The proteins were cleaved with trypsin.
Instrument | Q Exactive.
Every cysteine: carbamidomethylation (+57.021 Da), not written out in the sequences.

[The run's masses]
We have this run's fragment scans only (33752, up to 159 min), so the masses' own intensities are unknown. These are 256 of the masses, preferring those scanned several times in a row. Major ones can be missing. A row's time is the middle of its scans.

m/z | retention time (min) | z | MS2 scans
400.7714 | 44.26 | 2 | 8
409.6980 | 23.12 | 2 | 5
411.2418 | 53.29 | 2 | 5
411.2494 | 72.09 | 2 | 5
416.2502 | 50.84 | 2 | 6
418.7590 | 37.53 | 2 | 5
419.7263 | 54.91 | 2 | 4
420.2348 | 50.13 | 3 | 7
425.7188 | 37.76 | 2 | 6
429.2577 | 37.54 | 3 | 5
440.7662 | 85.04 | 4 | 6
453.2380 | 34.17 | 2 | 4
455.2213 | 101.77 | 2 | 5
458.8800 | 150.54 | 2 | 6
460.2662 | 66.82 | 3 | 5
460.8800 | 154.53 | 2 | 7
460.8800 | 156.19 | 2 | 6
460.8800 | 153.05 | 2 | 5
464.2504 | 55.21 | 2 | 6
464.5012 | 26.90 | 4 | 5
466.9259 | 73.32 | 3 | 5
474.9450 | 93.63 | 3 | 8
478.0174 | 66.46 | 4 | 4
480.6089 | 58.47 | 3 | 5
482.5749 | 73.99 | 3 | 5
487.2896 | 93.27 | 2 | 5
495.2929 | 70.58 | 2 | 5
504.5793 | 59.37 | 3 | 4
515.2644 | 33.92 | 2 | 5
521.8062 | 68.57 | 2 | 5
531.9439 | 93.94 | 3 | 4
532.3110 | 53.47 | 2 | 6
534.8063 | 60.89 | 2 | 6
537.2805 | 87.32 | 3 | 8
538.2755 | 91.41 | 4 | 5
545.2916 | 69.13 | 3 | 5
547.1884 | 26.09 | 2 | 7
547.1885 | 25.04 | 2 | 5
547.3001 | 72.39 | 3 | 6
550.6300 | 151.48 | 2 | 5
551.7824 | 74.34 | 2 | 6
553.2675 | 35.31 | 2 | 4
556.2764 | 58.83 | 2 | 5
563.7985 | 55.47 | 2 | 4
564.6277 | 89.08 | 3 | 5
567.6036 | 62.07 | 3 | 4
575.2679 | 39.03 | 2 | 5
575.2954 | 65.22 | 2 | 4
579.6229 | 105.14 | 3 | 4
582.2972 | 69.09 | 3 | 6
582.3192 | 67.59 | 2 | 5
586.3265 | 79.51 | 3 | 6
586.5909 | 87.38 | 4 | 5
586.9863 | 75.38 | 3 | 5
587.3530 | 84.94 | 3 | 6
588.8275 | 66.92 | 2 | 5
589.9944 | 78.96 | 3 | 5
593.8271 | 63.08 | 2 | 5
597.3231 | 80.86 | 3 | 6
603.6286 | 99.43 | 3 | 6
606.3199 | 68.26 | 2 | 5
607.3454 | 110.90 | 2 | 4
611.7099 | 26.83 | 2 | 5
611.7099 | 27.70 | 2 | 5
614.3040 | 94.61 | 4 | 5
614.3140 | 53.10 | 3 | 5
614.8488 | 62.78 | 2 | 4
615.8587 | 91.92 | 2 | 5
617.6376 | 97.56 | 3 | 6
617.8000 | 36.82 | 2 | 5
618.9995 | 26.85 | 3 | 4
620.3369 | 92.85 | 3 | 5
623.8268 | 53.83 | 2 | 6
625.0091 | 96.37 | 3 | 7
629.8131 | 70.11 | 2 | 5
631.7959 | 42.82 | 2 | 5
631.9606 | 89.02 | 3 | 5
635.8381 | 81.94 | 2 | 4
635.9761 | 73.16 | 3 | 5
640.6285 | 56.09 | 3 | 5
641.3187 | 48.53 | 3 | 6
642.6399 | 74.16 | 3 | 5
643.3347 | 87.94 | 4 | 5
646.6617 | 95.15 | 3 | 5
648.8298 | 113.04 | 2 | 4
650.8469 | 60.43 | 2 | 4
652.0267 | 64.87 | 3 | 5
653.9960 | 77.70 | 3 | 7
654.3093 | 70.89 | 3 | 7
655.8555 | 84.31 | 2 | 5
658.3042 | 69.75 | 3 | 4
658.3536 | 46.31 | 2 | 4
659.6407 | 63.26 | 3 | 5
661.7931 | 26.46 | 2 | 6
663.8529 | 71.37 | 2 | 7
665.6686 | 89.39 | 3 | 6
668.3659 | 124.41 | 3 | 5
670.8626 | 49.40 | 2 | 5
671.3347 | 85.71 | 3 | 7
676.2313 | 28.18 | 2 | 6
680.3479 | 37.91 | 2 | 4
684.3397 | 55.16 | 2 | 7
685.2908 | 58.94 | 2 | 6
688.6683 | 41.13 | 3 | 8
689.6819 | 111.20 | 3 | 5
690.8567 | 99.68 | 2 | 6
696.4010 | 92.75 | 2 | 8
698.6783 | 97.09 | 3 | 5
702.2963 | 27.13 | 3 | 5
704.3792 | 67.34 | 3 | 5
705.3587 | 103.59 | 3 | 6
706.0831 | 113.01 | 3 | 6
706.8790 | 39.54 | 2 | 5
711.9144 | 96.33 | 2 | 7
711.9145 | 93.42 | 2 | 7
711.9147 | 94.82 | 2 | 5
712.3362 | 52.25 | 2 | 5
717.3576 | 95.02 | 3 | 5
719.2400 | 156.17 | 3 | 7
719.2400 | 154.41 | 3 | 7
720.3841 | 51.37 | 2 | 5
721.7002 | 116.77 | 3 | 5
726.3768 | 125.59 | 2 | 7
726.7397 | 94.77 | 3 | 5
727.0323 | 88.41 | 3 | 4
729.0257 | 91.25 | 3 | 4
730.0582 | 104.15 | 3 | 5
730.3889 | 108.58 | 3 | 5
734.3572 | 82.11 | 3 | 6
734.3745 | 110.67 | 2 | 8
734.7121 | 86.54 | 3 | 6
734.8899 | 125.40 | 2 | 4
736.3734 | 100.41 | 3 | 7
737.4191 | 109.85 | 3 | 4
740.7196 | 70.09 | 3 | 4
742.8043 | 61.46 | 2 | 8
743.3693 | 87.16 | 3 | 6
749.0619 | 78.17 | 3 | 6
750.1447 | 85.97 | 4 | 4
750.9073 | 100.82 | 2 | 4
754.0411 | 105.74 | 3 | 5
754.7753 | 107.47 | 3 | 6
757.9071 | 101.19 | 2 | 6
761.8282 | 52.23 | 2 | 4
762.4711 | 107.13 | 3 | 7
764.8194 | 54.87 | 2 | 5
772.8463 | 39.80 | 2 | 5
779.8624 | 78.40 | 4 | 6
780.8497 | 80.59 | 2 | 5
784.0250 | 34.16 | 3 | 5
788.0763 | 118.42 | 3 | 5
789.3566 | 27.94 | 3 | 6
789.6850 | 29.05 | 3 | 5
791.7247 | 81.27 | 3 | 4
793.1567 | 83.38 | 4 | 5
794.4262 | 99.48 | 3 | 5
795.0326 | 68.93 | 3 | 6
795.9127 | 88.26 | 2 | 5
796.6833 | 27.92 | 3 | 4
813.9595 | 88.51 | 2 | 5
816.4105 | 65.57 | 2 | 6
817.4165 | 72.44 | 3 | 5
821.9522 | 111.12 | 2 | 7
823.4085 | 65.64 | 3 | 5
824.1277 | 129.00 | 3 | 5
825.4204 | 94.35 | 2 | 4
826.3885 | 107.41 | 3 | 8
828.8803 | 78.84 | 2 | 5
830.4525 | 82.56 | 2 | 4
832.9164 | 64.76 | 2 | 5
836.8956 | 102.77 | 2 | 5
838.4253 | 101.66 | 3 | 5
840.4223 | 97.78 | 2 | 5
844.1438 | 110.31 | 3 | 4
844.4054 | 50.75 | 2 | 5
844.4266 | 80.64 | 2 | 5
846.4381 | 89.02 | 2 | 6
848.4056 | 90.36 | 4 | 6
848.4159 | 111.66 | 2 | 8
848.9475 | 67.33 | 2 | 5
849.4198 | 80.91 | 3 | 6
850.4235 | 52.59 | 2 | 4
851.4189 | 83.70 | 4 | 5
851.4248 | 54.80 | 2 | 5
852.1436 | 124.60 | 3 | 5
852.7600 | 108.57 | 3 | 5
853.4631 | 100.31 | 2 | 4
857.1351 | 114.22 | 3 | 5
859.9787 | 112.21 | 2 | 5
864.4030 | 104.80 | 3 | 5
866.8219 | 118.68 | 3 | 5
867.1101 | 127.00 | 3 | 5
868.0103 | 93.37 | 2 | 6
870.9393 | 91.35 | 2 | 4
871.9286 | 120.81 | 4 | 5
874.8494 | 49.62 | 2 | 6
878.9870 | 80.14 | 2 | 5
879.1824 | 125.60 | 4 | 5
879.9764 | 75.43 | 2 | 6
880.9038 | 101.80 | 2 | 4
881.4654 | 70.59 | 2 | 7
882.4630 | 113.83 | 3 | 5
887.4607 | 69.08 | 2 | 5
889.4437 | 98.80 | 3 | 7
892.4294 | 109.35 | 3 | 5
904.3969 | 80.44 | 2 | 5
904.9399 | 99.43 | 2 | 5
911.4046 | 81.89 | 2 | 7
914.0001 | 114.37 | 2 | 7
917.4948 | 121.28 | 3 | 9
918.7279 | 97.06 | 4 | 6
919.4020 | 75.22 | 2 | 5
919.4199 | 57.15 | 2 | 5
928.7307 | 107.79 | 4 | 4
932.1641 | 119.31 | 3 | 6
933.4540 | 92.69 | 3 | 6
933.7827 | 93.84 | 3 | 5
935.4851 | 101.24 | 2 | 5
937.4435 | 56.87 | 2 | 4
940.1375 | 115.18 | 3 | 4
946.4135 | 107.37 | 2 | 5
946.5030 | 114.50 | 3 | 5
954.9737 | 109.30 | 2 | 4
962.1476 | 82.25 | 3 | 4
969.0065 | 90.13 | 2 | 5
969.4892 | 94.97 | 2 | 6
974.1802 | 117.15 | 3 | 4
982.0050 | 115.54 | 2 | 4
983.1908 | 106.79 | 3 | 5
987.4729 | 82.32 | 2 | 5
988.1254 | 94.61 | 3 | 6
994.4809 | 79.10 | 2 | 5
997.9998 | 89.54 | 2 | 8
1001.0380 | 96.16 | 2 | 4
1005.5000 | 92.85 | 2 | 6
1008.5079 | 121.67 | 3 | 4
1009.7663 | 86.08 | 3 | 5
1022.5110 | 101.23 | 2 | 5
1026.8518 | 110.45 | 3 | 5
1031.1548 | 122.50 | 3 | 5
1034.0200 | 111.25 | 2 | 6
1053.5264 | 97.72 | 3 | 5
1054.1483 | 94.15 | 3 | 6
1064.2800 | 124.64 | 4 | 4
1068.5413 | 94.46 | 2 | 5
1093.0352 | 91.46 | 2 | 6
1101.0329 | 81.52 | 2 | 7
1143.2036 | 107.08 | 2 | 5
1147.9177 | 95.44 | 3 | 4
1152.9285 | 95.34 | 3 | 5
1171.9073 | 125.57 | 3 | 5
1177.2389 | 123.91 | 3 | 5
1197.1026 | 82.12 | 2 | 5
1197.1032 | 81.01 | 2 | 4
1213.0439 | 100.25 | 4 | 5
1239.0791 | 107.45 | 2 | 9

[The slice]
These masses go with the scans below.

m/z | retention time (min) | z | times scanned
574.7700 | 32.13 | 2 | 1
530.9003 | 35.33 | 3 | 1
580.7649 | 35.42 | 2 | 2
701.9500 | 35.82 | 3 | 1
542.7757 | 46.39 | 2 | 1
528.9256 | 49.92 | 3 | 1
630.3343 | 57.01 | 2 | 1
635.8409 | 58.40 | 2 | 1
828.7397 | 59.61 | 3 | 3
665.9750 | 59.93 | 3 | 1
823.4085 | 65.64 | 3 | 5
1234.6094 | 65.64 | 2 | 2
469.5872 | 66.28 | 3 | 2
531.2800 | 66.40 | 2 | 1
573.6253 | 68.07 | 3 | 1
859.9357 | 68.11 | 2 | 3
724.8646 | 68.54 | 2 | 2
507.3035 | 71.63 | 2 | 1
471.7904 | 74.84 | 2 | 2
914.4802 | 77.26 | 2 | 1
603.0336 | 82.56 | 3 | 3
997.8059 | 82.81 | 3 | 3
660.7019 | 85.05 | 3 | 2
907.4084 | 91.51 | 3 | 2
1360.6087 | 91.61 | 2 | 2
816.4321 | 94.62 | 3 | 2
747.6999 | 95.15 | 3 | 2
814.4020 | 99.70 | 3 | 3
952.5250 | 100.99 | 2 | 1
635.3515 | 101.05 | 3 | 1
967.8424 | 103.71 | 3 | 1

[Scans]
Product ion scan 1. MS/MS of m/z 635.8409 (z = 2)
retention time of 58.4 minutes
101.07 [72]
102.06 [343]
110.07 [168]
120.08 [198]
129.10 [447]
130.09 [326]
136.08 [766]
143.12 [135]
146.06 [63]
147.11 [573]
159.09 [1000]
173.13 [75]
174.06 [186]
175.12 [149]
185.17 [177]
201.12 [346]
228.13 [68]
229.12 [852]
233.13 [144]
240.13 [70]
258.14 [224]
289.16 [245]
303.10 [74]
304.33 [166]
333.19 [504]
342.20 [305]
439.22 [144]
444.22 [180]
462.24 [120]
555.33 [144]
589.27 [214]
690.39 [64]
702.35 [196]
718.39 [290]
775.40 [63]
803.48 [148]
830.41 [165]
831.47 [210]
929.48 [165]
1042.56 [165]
Ion assignments: y1 175.12, y2 289.16, y5 589.27, y6 702.35, y7 830.41, y8 929.48, y9 1042.56, b2 229.12, b3 342.20, a2 201.12, imm Q 101.07, imm E 102.06
Sequences that fit:
1. VELVQLANDNR [near certain, 99%]

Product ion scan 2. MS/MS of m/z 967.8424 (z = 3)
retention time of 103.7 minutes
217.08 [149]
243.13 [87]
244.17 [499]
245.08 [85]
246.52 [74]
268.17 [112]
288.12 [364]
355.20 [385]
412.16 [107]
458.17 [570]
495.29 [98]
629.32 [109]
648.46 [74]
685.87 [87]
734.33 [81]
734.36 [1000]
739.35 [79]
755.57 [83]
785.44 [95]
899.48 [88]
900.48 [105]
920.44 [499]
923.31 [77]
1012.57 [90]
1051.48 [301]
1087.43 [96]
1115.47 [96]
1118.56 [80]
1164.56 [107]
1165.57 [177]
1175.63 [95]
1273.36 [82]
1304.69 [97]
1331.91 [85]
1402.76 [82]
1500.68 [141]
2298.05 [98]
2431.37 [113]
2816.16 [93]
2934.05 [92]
Ion assignments: y2 244.17, y7 785.44, y8 899.48, y9 1012.57, y10 1175.63, y12 1402.76, b2 217.08, b3 288.12, b6 629.32, y3-H2O 355.20, internal-PGI 268.17, internal-PGIVQ 495.29
Sequences that fit:
1. SEALEVLTSQSSPGIVQYLNAELVEPK [very likely, 90%]

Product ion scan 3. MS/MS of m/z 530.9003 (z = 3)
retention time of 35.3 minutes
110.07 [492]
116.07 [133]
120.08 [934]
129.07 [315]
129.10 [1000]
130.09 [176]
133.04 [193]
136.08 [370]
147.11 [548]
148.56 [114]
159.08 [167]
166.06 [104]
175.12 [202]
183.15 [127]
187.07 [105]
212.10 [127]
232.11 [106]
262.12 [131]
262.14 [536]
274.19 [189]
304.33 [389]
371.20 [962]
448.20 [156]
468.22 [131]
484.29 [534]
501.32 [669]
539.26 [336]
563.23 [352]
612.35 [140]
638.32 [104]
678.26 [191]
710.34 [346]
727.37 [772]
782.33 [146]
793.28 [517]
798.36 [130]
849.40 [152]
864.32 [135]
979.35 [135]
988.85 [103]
Ion assignments: y1 147.11, y2 262.14, y4 448.20, y5 563.23, y6 678.26, y7 793.28, y8 864.32, y9 979.35, b3 371.20, b4 484.29, b5 612.35, b6 727.37, y1-H2O 129.10, y1-NH3 130.09, b6-NH3 710.34, internal-DA-CO 159.08, internal-DA 187.07
Sequences that fit:
1. RVDLQDADDDADDK [near certain, 99%]

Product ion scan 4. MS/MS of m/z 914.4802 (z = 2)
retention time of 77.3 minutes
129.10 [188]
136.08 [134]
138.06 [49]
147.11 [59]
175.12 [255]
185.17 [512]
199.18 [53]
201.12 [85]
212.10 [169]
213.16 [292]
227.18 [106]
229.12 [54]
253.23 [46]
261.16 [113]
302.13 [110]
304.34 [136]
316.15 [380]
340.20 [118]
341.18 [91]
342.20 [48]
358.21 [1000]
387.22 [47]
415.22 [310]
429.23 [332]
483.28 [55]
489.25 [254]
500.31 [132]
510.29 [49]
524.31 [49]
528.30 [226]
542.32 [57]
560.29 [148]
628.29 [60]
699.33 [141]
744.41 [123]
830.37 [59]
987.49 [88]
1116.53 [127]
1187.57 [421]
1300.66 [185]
Ion assignments: y1 147.11, y2 261.16, y3 358.21, y4 489.25, y5 560.29, y7 744.41, y9 987.49, y10 1116.53, y11 1187.57, y12 1300.66, b2 213.16, b4 415.22, b5 528.30, y1-H2O 129.10, y3-H2O 340.20, y3-NH3 341.18, b5-H2O 510.29, a2 185.17, a4 387.22, a5 500.31, internal-LI-CO 199.18, internal-DL-CO 201.12, internal-PN 212.10, internal-LI 227.18, internal-DL 229.12, internal-VSD 302.13, internal-SDL 316.15, internal-DLI 342.20, internal-SDLI 429.23
Sequences that fit:
1. LVSDLIAEQDLAAMPNK [near certain, 99%]

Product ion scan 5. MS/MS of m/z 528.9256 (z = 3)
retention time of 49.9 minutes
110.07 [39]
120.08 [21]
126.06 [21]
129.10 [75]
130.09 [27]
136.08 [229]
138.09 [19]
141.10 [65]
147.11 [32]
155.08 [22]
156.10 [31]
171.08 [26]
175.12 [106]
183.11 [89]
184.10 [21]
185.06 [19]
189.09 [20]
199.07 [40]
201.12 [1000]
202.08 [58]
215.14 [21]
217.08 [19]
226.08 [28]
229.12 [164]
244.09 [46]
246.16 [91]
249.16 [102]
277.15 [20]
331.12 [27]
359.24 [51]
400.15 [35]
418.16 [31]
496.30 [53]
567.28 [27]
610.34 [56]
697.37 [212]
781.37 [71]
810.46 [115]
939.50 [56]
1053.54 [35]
Ion assignments: y1 175.12, y2 246.16, y3 359.24, y4 496.30, y5 610.34, y6 697.37, y7 810.46, y8 939.50, y9 1053.54, b2 229.12, a2 201.12, internal-ES-CO 189.09, internal-ES-H2O 199.07, internal-SN 202.08, internal-ES 217.08, internal-NE-H2O 226.08, internal-NE 244.09, internal-SNE 331.12, internal-ESSN 418.16, imm H 110.07
Sequences that fit:
1. DLESSNELSNHLAR [near certain, 99%]

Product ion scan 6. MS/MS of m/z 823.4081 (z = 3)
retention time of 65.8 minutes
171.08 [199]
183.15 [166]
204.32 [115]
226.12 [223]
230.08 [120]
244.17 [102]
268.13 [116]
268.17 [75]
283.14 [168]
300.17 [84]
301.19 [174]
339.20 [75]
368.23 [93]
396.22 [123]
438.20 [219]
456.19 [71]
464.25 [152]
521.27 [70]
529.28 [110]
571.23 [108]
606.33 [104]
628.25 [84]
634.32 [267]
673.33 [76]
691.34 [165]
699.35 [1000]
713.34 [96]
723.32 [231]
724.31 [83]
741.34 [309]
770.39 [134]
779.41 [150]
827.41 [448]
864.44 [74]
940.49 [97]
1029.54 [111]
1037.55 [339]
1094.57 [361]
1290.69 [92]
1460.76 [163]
Ion assignments: y2 244.17, y3 301.19, y5 529.28, y7 699.35, y8 770.39, y9 827.41, y10 940.49, y11 1037.55, y12 1094.57, y14 1290.69, y16 1460.76, y17^2 779.41, y19^2 864.44, b6 571.23, b7 628.25, b8 741.34, b8-H2O 723.32, b8-NH3 724.31, a8 713.34, internal-P[Oxidation]G 171.08, internal-PQ 226.12, internal-P[Oxidation]GP 268.13, internal-GPL 268.17, internal-GPQ 283.14, internal-PLGA 339.20, internal-PQGI 396.22, internal-P[Oxidation]GPP[Oxidation]G 438.20, internal-P[Oxidation]GPMG 456.19, internal-PP[Oxidation]GPV 464.25, internal-PP[Oxidation]GPVG 521.27
Sequences that fit:
1. GCAGPQGIP[Oxidation]GPP[Oxidation]GPVGPLGAP[Oxidation]GPMGPK [likely, 70%]

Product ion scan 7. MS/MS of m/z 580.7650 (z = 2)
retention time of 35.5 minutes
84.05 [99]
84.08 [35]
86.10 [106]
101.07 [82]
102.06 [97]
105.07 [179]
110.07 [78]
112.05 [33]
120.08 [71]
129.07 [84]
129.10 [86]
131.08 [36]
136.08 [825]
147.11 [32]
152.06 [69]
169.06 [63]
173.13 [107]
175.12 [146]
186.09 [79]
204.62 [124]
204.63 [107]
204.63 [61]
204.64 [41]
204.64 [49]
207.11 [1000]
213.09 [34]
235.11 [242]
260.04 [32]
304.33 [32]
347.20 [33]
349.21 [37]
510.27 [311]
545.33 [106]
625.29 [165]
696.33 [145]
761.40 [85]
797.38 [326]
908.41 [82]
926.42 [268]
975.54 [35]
Ion assignments: no assignments
Sequences that fit: unassigned

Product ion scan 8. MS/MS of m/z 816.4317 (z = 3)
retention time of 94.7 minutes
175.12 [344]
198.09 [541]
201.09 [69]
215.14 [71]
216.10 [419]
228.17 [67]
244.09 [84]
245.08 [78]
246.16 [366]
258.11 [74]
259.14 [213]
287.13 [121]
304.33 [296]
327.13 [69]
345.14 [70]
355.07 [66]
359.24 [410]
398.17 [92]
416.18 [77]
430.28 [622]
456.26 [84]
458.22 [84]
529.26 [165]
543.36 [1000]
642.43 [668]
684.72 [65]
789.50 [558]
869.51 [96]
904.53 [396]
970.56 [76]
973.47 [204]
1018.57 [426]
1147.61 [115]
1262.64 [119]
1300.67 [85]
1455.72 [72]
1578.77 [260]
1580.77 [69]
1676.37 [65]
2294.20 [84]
Ion assignments: y1 175.12, y2 246.16, y3 359.24, y4 430.28, y5 543.36, y6 642.43, y7 789.50, y8 904.53, y9 1018.57, y10 1147.61, y11 1262.64, y14 1578.77, b3 216.10, b4 287.13, b5 416.18, b6 529.26, b9 869.51, b10 970.56, b13 1300.67, b3-H2O 198.09, b5-H2O 398.17, a4 259.14, internal-AE 201.09, internal-IT 215.14, internal-VK 228.17, internal-QD 244.09, internal-DE 245.08, internal-GAE 258.11, internal-SGAE 345.14
Sequences that fit:
1. ASGAELVKITSQDENDFVLALAR [near certain, 99%]

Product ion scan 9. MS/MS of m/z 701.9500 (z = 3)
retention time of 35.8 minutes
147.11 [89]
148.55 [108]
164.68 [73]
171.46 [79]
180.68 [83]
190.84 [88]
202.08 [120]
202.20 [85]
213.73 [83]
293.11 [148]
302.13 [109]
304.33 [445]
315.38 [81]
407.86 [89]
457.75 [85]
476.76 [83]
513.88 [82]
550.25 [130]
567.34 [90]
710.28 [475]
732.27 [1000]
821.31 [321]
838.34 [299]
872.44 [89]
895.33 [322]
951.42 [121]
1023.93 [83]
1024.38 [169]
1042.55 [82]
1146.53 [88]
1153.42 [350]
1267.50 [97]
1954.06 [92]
Ion assignments: y1 147.11, y5 550.25, y6 710.28, y7 838.34, y8 951.42, b6 732.27, b7 895.33, b8 1024.38, b9 1153.42, y7-NH3 821.31, b5-H2O^2 293.11, internal-SN 202.08
Sequences that fit:
1. CRDNGEYEEIQCDSNSK [near certain, 99%]

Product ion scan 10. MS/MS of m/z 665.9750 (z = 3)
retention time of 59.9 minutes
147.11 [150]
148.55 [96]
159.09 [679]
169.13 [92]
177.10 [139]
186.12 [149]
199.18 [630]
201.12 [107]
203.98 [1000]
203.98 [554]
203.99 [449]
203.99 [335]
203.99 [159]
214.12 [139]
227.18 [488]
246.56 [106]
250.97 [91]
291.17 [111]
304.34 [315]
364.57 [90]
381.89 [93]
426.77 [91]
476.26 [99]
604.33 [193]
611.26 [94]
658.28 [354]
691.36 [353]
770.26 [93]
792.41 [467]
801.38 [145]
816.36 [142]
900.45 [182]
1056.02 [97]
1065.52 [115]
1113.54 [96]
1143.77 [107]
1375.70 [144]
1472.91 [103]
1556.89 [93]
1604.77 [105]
Ion assignments: y1 147.11, y5 604.33, y6 691.36, y7 792.41, y9 1065.52, b5 658.28, imm W 159.09
Sequences that fit:
1. EREENWSCLTSTENLK [very likely, 90%]

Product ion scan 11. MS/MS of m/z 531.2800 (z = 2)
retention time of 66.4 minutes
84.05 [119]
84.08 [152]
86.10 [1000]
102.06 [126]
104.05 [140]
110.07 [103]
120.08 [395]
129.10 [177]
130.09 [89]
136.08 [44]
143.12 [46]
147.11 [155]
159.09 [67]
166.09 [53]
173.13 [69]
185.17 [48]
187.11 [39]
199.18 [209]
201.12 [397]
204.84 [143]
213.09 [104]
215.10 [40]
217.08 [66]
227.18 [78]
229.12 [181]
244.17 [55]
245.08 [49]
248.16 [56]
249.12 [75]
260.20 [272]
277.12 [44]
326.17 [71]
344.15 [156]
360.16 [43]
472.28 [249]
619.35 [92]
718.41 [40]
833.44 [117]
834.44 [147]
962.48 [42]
Ion assignments: y1 147.11, y2 260.20, y4 472.28, y5 619.35, y6 718.41, y7 833.44, y8 962.48, b2 229.12, b3 344.15, y1-H2O 129.10, y1-NH3 130.09, a2 201.12, internal-DV-CO 187.11, internal-PD 213.09, internal-DV 215.10, internal-ED-CO 217.08, internal-ED 245.08, internal-PDI 326.17, internal-FPD 360.16, imm E-H2O 84.05, imm K-NH3 84.08, imm L/I 86.10, imm E 102.06, imm F 120.08
Sequences that fit:
1. VEDVFPDIK [near certain, 99%]

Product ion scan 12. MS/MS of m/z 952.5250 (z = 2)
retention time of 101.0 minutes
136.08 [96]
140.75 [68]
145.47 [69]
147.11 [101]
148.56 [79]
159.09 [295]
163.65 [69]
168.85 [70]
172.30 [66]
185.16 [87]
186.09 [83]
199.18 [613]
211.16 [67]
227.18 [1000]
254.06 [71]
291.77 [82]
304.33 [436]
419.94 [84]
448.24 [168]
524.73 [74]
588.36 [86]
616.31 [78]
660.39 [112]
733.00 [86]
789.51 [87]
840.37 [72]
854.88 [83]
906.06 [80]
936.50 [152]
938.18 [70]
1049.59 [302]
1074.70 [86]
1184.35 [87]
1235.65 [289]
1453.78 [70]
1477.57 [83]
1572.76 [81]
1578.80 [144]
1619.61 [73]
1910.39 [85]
Ion assignments: y1 147.11, y4 448.24, y6 660.39, y8 936.50, y9 1049.59, y11 1235.65, y15 1578.80, b2 227.18, a2 199.18, internal-NA 186.09
Sequences that fit:
1. ILVGTNAGEIFEVLATEK [very likely, 90%]

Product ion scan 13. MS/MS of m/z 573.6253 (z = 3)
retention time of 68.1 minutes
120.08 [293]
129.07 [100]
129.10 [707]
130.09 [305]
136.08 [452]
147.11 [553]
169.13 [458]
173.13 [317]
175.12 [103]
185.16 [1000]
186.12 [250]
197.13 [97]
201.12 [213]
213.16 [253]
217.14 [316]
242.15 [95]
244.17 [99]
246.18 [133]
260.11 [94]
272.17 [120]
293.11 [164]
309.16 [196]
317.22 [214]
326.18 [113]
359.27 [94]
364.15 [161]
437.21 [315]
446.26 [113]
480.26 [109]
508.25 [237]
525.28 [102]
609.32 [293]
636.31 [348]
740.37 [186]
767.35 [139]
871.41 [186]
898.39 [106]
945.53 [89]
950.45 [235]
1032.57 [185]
Ion assignments: y1 147.11, y2 246.18, y3 317.22, y4 446.26, y5 609.32, y6 740.37, y7 871.41, b2 213.16, y1-H2O 129.10, y1-NH3 130.09, a2 185.16, internal-PPN 309.16, internal-YEA 364.15, internal-PPNQ 437.21, internal-PPNQA 508.25, internal-PPNQAQ 636.31, imm Y 136.08
Sequences that fit:
1. IVPPNQAQMMYEAVK [near certain, 99%]

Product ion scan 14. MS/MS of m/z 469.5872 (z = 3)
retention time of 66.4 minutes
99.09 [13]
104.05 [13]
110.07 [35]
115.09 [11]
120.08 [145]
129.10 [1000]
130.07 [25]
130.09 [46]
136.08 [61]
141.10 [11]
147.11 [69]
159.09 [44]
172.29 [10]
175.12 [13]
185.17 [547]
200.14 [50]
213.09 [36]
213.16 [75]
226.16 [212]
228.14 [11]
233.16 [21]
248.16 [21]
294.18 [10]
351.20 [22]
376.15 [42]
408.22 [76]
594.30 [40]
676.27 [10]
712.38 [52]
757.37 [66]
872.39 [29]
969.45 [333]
Ion assignments: y1 147.11, y2 294.18, y3 351.20, y4 408.22, y5 594.30, y6 757.37, y7 872.39, y8 969.45, b2 213.16, y1-H2O 129.10, y1-NH3 130.09, a2 185.17, internal-PD 213.09, internal-PK 226.16, internal-PDY 376.15, internal-PDYWGG 676.27, imm F 120.08, imm Y 136.08, imm W 159.09
Sequences that fit:
1. VIPKPDYWGGFK [near certain, 99%]

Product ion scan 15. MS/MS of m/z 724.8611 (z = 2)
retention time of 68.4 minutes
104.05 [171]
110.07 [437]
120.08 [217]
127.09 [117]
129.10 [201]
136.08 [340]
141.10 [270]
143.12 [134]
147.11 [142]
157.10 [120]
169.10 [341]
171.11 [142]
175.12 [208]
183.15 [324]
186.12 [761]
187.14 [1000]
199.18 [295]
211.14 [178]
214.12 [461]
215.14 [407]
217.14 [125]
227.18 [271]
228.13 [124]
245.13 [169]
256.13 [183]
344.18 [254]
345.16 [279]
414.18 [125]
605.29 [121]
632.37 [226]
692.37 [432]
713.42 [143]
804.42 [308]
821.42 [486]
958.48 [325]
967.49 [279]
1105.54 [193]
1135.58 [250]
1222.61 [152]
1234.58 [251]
Ion assignments: no assignments
Sequences that fit: no confident match

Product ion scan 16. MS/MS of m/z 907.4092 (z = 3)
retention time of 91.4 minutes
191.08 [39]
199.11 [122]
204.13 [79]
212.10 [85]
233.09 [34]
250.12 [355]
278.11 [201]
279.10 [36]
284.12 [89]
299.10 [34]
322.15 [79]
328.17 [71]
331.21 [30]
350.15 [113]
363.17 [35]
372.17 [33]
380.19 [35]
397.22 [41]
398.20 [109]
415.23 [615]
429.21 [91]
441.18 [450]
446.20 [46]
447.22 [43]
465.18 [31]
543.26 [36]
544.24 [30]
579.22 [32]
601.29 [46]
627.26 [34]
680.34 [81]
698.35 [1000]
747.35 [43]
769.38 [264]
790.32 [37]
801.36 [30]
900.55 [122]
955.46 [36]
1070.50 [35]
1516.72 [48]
Ion assignments: y2 204.13, y4 415.23, y6 601.29, y7 698.35, y8 769.38, y9 955.46, b2 278.11, b3 441.18, b4 627.26, b5 790.32, y4-H2O 397.22, y4-NH3 398.20, y7-H2O 680.34, a2 250.12, internal-PT 199.11, internal-PN 212.10, internal-YD 279.10, internal-PGE 284.12, internal-YW-CO 322.15, internal-YW 350.15, internal-FTN 363.17, internal-NWA 372.17, internal-PTFT 447.22, internal-WYD 465.18, internal-WYDN 579.22, internal-PTFTNW 747.35
Sequences that fit:
1. NYYWYDNSVPTFTNWAPGEPNGK [very likely, 90%]

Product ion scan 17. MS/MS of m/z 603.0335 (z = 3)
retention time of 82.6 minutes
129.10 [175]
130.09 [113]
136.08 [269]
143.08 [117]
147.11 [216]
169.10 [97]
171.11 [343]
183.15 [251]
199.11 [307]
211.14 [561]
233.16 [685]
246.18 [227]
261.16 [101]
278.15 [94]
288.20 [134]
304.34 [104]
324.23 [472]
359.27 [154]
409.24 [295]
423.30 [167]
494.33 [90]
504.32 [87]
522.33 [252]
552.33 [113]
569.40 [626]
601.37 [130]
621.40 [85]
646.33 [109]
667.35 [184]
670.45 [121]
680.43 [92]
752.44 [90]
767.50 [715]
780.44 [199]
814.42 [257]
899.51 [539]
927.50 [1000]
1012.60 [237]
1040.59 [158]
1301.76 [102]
Ion assignments: no assignments
Sequences that fit: none found

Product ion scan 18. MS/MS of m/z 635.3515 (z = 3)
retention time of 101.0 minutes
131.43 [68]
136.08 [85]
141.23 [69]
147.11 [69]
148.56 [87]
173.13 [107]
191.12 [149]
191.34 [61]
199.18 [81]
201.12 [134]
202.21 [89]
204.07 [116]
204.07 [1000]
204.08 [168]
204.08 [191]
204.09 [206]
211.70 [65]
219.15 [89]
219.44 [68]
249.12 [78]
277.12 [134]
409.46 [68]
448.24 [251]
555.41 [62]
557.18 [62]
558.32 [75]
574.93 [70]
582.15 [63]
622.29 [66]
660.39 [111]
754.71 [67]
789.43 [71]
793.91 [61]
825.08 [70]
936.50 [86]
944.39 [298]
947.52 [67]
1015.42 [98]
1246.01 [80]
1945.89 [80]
Same neutral mass as scan 12, in a different charge state and at about the same time. The peaks in common include scan 12's y1, y4, y6 and y8.
Ion assignments: y1 147.11, y4 448.24, y6 660.39, y7 789.43, y8 936.50, a2 199.18
Sequences that fit:
1. ILVGTNAGEIFEVLATEK [very likely, 90%]

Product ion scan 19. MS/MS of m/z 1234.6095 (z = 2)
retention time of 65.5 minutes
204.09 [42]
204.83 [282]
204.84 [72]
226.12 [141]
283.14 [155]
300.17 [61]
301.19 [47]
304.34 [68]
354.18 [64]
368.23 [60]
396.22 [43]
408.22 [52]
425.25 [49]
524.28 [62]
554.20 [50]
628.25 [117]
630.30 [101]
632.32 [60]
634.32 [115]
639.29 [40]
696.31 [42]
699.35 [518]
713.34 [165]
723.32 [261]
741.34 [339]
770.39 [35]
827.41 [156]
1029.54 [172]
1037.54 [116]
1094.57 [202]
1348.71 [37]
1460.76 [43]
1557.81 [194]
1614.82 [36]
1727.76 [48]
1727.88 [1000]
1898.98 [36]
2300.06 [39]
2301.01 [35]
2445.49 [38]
Ion assignments: y3 301.19, y7 699.35, y8 770.39, y9 827.41, y11 1037.54, y12 1094.57, y16 1460.76, y17 1557.81, y18 1614.82, y19 1727.88, b7 628.25, b8 741.34, b6-NH3 554.20, b8-H2O 723.32, a8 713.34, internal-PQ 226.12, internal-GPQ 283.14, internal-AGPQ 354.18, internal-PQGI 396.22
Sequences that fit:
1. GCAGPQGIP[Oxidation]GPP[Oxidation]GPVGPLGAP[Oxidation]GPMGPK [long shot, 20%]
2. GCAGPQGIP[Oxidation]GPP[Oxidation]GPVGPLGAPGPM[Oxidation]GPK [long shot, 15%]
These differ only in where the modification sits.

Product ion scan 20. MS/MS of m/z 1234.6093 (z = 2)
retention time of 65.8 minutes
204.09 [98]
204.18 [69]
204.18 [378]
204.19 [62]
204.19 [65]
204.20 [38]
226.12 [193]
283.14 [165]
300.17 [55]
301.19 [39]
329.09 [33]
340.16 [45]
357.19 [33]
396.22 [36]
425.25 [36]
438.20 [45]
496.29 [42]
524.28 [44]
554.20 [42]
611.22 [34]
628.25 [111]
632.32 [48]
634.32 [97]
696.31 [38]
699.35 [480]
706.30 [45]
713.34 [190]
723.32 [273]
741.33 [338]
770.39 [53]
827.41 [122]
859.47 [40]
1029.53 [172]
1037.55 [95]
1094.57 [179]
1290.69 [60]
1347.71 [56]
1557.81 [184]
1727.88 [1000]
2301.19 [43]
Ion assignments: y3 301.19, y7 699.35, y8 770.39, y9 827.41, y11 1037.55, y12 1094.57, y14 1290.69, y15 1347.71, y17 1557.81, y19 1727.88, b7 628.25, b8 741.33, b6-NH3 554.20, b7-NH3 611.22, b8-H2O 723.32, a8 713.34, internal-PQ 226.12, internal-GPQ 283.14, internal-GPQG 340.16, internal-PQGI 396.22, internal-P[Oxidation]GPP[Oxidation]G 438.20
Sequences that fit:
1. GCAGPQGIP[Oxidation]GPP[Oxidation]GPVGPLGAP[Oxidation]GPMGPK [long shot, 20%]
2. GCAGPQGIP[Oxidation]GPP[Oxidation]GPVGPLGAPGPM[Oxidation]GPK [long shot, 15%]
These differ only in where the modification sits.

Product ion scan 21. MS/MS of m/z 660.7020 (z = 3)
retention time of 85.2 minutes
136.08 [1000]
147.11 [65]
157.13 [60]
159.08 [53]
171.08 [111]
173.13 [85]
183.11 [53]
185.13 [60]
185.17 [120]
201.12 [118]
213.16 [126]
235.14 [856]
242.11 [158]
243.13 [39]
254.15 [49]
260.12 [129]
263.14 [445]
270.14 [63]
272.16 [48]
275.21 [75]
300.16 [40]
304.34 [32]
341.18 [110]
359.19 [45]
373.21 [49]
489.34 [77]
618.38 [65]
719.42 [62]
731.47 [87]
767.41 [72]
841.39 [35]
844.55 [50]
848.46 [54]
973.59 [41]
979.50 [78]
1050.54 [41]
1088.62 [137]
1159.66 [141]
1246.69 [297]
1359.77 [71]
Ion assignments: y1 147.11, y2 275.21, y4 489.34, y5 618.38, y6 731.47, y7 844.55, y8 973.59, y9 1088.62, y10 1159.66, y11 1246.69, y12 1359.77, b2 263.14, a2 235.14, internal-AL-CO 157.13, internal-SA 159.08, internal-VT-CO 173.13, internal-VT-H2O 183.11, internal-AL 185.13, internal-VT 201.12, internal-TSA-H2O 242.11, internal-EL 243.13, internal-SAL-H2O 254.15, internal-TSA 260.12, internal-SAL 272.16, internal-VTSA 359.19, internal-TSAL 373.21, imm Y 136.08
Sequences that fit:
1. VYVTSALSADELLETIKK [near certain, 99%]

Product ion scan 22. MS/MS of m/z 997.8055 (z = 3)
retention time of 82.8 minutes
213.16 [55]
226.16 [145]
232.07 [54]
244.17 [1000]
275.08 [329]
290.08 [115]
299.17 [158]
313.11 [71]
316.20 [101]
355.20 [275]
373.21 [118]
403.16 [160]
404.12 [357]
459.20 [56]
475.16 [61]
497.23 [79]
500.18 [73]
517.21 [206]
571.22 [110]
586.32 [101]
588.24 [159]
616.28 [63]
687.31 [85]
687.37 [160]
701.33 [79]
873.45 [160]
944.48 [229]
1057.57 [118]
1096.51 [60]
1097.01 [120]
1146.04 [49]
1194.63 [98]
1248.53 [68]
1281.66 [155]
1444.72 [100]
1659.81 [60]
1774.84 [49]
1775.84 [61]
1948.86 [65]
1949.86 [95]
Ion assignments: y2 244.17, y3 373.21, y5 586.32, y6 687.37, y7 873.45, y8 944.48, y9 1057.57, y10 1194.63, y11 1281.66, y12 1444.72, y14 1659.81, y15 1774.84, y19^2 1096.51, y20^2 1146.04, b3 299.17, b4 459.20, b5 588.24, b6 701.33, y2-H2O 226.16, y3-H2O 355.20, b5-NH3 571.22, internal-LV 213.16, internal-AC 232.07, internal-NC 275.08, internal-CE 290.08, internal-CEL 403.16, internal-NCE 404.12, internal-INCE 517.21, y19^2+i 1097.01, y15+i 1775.84
Sequences that fit:
1. AINCELVACSVDSQYSHLAWTNVEPK [near certain, 99%]

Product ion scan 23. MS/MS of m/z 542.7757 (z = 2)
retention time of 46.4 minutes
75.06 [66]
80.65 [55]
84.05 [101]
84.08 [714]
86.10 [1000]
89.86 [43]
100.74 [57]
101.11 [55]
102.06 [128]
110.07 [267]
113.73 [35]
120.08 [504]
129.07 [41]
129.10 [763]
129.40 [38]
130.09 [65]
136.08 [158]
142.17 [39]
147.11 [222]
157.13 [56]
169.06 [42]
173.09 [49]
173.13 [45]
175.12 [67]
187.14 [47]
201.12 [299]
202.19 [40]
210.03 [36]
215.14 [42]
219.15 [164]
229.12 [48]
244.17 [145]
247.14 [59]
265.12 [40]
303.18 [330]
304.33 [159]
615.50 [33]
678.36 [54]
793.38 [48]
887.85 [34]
Ion assignments: y1 175.12, y2 303.18, y5 678.36, y6 793.38, a1 101.11, imm Q-NH3 84.05, imm K-NH3 84.08, imm L/I 86.10, imm F 120.08, imm Y 136.08
Sequences that fit:
1. KYDFIDQR [likely, 65%]

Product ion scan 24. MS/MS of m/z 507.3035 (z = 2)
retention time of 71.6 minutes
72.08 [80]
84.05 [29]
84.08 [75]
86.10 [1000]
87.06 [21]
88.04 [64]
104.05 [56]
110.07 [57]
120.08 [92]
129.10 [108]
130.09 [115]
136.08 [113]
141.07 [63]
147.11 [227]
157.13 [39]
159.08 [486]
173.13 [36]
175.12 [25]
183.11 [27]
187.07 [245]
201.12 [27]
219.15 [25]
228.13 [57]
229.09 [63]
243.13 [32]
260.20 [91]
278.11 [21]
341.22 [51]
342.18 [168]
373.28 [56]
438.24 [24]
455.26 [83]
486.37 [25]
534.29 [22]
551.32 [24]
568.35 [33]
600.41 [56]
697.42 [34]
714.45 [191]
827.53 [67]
Ion assignments: y1 147.11, y2 260.20, y3 373.28, y4 486.37, y5 600.41, y6 714.45, y7 827.53, b2 187.07, y1-H2O 129.10, y1-NH3 130.09, y6-NH3 697.42, a1 88.04, a2 159.08, internal-LN 228.13, internal-NN 229.09, internal-NLL 341.22, internal-LNN 342.18, internal-LNNL 455.26, imm K-NH3 84.08, imm L/I 86.10, imm N 87.06
Sequences that fit:
1. DALNNLLIK [near certain, 99%]

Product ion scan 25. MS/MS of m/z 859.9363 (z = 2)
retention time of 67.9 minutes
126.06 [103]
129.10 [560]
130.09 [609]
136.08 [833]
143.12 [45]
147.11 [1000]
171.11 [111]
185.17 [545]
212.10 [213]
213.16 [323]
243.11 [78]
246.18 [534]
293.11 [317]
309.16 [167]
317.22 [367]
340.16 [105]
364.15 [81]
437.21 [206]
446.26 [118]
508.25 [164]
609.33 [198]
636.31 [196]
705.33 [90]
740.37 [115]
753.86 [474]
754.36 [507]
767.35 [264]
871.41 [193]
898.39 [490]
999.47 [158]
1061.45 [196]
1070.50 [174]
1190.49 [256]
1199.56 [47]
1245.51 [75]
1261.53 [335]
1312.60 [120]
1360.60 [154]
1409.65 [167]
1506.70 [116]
The same neutral mass as scan 13, in a different charge state and at about the same time. Shared peaks include scan 13's b2, y1, y2, y3, y4, y5, y6 and y7.
Ion assignments: y1 147.11, y2 246.18, y3 317.22, y4 446.26, y5 609.33, y6 740.37, y7 871.41, y8 999.47, y9 1070.50, y11 1312.60, y12 1409.65, y12^2 705.33, y13 1506.70, y13^2 753.86, b2 213.16, y1-H2O 129.10, y1-NH3 130.09, a2 185.17, internal-AV-CO 143.12, internal-AV 171.11, internal-PN 212.10, internal-NQ 243.11, internal-YE 293.11, internal-PPN 309.16, internal-PNQ 340.16, internal-YEA 364.15, internal-PPNQ 437.21, internal-PPNQA 508.25, internal-PPNQAQ 636.31, imm Y 136.08, y13^2+i 754.36
Sequences that fit:
1. IVPPNQAQMMYEAVK [near certain, 99%]

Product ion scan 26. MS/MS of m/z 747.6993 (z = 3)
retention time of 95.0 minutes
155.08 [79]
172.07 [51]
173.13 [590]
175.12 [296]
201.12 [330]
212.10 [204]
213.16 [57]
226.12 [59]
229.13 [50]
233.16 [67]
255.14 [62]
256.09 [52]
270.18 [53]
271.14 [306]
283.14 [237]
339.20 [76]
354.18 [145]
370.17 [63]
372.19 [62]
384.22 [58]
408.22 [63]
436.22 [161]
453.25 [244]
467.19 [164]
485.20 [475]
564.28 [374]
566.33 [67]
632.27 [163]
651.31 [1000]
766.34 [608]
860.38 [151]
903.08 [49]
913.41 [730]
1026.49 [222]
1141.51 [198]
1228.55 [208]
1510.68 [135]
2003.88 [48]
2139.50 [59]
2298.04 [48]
Ion assignments: y1 175.12, y4 564.28, y5 651.31, y6 766.34, y7 913.41, y8 1026.49, y9 1141.51, y10 1228.55, y14 1510.68, b2 201.12, b4 372.19, b4-H2O 354.18, b5-H2O 453.25, b6-H2O 566.33, a2 173.13, internal-PG 155.08, internal-NG 172.07, internal-PGG 212.10, internal-VL 213.16, internal-GVL 270.18, internal-NGV 271.14, internal-PGGA 283.14, internal-PGGAS 370.17, internal-INGV 384.22, internal-PGGASD 485.20
Sequences that fit:
1. SINGVLFPGGASDLFDSPYER [near certain, 99%]

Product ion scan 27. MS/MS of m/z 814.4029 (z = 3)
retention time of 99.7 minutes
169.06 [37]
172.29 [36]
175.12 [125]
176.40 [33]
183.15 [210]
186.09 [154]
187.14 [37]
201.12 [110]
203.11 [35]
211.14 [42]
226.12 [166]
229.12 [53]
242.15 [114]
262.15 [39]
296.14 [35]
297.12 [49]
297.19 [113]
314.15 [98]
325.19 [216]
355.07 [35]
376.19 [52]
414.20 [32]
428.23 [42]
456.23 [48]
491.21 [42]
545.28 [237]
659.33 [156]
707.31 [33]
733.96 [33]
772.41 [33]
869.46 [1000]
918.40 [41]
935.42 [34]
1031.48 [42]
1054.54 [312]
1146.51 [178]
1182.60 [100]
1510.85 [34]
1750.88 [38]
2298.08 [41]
Ion assignments: y1 175.12, y2 262.15, y4 545.28, y5 659.33, y6 772.41, y7 869.46, y9 1054.54, y10 1182.60, b3 226.12, b4 325.19, b5 456.23, b9 918.40, b10 1031.48, b11 1146.51, a4 297.19, a5 428.23, internal-PI-CO 183.15, internal-QG 186.09, internal-LD-CO 201.12, internal-PI 211.14, internal-LD 229.12, internal-IQ 242.15, internal-QGQ 314.15, internal-DFL 376.19, internal-DIQG 414.20, internal-DFLD 491.21
Sequences that fit:
1. GPAVMAEDFLDIQGQPINPWSR [near certain, 99%]

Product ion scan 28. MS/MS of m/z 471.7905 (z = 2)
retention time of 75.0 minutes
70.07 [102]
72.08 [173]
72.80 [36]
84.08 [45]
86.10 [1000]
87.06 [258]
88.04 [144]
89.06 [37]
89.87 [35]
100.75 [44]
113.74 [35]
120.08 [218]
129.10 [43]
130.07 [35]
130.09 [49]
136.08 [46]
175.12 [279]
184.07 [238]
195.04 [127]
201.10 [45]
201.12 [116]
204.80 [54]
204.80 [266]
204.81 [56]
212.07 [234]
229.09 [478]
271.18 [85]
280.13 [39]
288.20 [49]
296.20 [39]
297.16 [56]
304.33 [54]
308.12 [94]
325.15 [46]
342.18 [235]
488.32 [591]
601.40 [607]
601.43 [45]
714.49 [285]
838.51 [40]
Ion assignments: y1 175.12, y2 288.20, y4 488.32, y5 601.40, y6 714.49, b2 229.09, b3 342.18, y2-NH3 271.18, b2-NH3 212.07, b3-NH3 325.15, a1 87.06, a2 201.10, internal-LS 201.12, imm L/I 86.10
Sequences that fit:
1. NNLLSIIR [near certain, 99%]

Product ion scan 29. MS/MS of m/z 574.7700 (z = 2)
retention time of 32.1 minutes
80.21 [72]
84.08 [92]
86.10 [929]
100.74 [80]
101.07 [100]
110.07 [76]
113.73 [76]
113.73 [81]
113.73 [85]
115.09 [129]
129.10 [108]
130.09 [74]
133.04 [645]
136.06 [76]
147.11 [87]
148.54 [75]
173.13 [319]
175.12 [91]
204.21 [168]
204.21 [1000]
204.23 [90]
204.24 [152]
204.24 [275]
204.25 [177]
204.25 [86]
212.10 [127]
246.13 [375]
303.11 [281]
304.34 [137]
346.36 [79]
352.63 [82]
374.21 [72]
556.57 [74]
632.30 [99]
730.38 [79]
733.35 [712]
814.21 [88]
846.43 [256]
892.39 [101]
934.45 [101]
Ion assignments: y1 175.12, y3 374.21, y5 632.30, y6 733.35, y7 846.43, b3 303.11, a2 115.09, imm L/I 86.10, imm Q 101.07, imm C(cam) 133.04
Sequences that fit:
1. AACLTEEAQR [likely, 70%]

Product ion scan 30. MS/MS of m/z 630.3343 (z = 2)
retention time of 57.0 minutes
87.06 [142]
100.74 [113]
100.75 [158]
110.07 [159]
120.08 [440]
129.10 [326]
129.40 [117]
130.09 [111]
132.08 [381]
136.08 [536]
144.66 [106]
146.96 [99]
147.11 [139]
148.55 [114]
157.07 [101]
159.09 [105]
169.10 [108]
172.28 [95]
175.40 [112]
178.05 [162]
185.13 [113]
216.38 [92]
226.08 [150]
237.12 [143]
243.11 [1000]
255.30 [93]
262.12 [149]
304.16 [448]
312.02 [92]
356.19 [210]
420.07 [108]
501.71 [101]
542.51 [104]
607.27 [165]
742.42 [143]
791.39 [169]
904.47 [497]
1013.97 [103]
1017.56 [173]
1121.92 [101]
Ion assignments: y2 304.16, y5 607.27, y7 791.39, y8 904.47, y9 1017.56, b2 243.11, b3 356.19, b2-NH3 226.08, a1 87.06
Sequences that fit:
1. NQILALSTDER [near certain, 99%]

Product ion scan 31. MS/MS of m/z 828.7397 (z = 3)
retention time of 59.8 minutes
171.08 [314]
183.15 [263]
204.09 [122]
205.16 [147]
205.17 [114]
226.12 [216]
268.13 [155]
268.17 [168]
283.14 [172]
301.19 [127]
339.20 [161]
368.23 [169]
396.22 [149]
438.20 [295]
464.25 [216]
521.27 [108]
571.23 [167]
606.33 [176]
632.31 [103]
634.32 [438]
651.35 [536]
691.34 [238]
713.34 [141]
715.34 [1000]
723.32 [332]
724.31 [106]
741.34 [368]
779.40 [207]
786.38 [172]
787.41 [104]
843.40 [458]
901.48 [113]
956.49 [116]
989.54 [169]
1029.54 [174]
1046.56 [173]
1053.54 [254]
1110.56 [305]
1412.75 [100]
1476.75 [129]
Ion assignments: y3 301.19, y7 715.34, y8 786.38, y9 843.40, y10 956.49, y11 1053.54, y12 1110.56, y16 1476.75, y17^2 787.41, b6 571.23, b8 741.34, y7-CH4SO 651.35, y9-CH4SO 779.40, y11-CH4SO 989.54, y12-CH4SO 1046.56, y16-CH4SO 1412.75, b8-H2O 723.32, b8-NH3 724.31, a8 713.34, internal-P[Oxidation]G 171.08, internal-PQ 226.12, internal-P[Oxidation]GP 268.13, internal-GPL 268.17, internal-GPQ 283.14, internal-PLGA 339.20, internal-PQGI 396.22, internal-P[Oxidation]GPP[Oxidation]G 438.20, internal-PP[Oxidation]GPV 464.25, internal-PP[Oxidation]GPVG 521.27
Sequences that fit:
1. GCAGPQGIP[Oxidation]GPP[Oxidation]GPVGPLGAP[Oxidation]GPM[Oxidation]GPK [long shot, 30%]

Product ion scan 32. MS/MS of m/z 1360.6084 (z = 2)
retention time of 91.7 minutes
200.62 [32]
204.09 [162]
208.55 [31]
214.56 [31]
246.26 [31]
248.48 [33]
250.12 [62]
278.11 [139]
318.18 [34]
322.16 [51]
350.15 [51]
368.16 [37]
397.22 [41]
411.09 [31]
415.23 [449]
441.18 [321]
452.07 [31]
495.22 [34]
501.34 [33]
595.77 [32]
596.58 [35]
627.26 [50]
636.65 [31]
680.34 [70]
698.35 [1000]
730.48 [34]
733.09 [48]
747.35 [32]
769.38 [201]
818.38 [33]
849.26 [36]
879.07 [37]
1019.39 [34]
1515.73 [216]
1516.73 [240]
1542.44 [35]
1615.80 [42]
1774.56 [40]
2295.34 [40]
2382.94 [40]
The same neutral mass as scan 16, at another charge and at about the same time. Shared peaks include scan 16's b2, b3, b4, y4, y7 and y8.
Ion assignments: y3 318.18, y4 415.23, y7 698.35, y8 769.38, y14 1515.73, b2 278.11, b3 441.18, b4 627.26, b7 1019.39, y4-H2O 397.22, y7-H2O 680.34, a2 250.12, internal-YW-CO 322.16, internal-YW 350.15, internal-PGEPN 495.22, internal-PTFTNW 747.35, y14+i 1516.73
Sequences that fit:
1. NYYWYDNSVPTFTNWAPGEPNGK [very likely, 90%]

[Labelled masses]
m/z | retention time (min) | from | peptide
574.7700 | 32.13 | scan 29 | AACLTEEAQR (uncertain)
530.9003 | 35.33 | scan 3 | RVDLQDADDDADDK
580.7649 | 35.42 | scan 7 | unassigned
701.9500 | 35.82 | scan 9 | CRDNGEYEEIQCDSNSK
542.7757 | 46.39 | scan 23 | KYDFIDQR (uncertain)
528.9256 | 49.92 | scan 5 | DLESSNELSNHLAR
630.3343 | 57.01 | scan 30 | NQILALSTDER
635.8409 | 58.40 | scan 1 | VELVQLANDNR
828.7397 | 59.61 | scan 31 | GCAGPQGIP[Oxidation]GPP[Oxidation]GPVGPLGAP[Oxidation]GPM[Oxidation]GPK (only a guess)
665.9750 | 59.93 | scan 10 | EREENWSCLTSTENLK
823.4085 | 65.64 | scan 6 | GCAGPQGIP[Oxidation]GPP[Oxidation]GPVGPLGAP[Oxidation]GPMGPK (uncertain)
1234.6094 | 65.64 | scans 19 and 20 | GCAGPQGIP[Oxidation]GPP[Oxidation]GPVGPLGAP[Oxidation]GPMGPK (only a guess)
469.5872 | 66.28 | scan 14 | VIPKPDYWGGFK
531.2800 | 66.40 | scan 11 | VEDVFPDIK
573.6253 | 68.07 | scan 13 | IVPPNQAQMMYEAVK
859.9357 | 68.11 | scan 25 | IVPPNQAQMMYEAVK
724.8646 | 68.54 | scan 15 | unassigned
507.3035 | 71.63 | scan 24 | DALNNLLIK
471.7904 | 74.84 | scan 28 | NNLLSIIR
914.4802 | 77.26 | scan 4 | LVSDLIAEQDLAAMPNK
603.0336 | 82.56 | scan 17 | unassigned
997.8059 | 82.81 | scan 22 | AINCELVACSVDSQYSHLAWTNVEPK
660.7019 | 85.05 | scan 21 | VYVTSALSADELLETIKK
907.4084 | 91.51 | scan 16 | NYYWYDNSVPTFTNWAPGEPNGK
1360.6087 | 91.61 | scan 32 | NYYWYDNSVPTFTNWAPGEPNGK
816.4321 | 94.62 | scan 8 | ASGAELVKITSQDENDFVLALAR
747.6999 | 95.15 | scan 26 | SINGVLFPGGASDLFDSPYER
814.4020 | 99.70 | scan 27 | GPAVMAEDFLDIQGQPINPWSR
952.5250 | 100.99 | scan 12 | ILVGTNAGEIFEVLATEK
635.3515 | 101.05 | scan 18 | ILVGTNAGEIFEVLATEK
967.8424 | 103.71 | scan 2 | SEALEVLTSQSSPGIVQYLNAELVEPK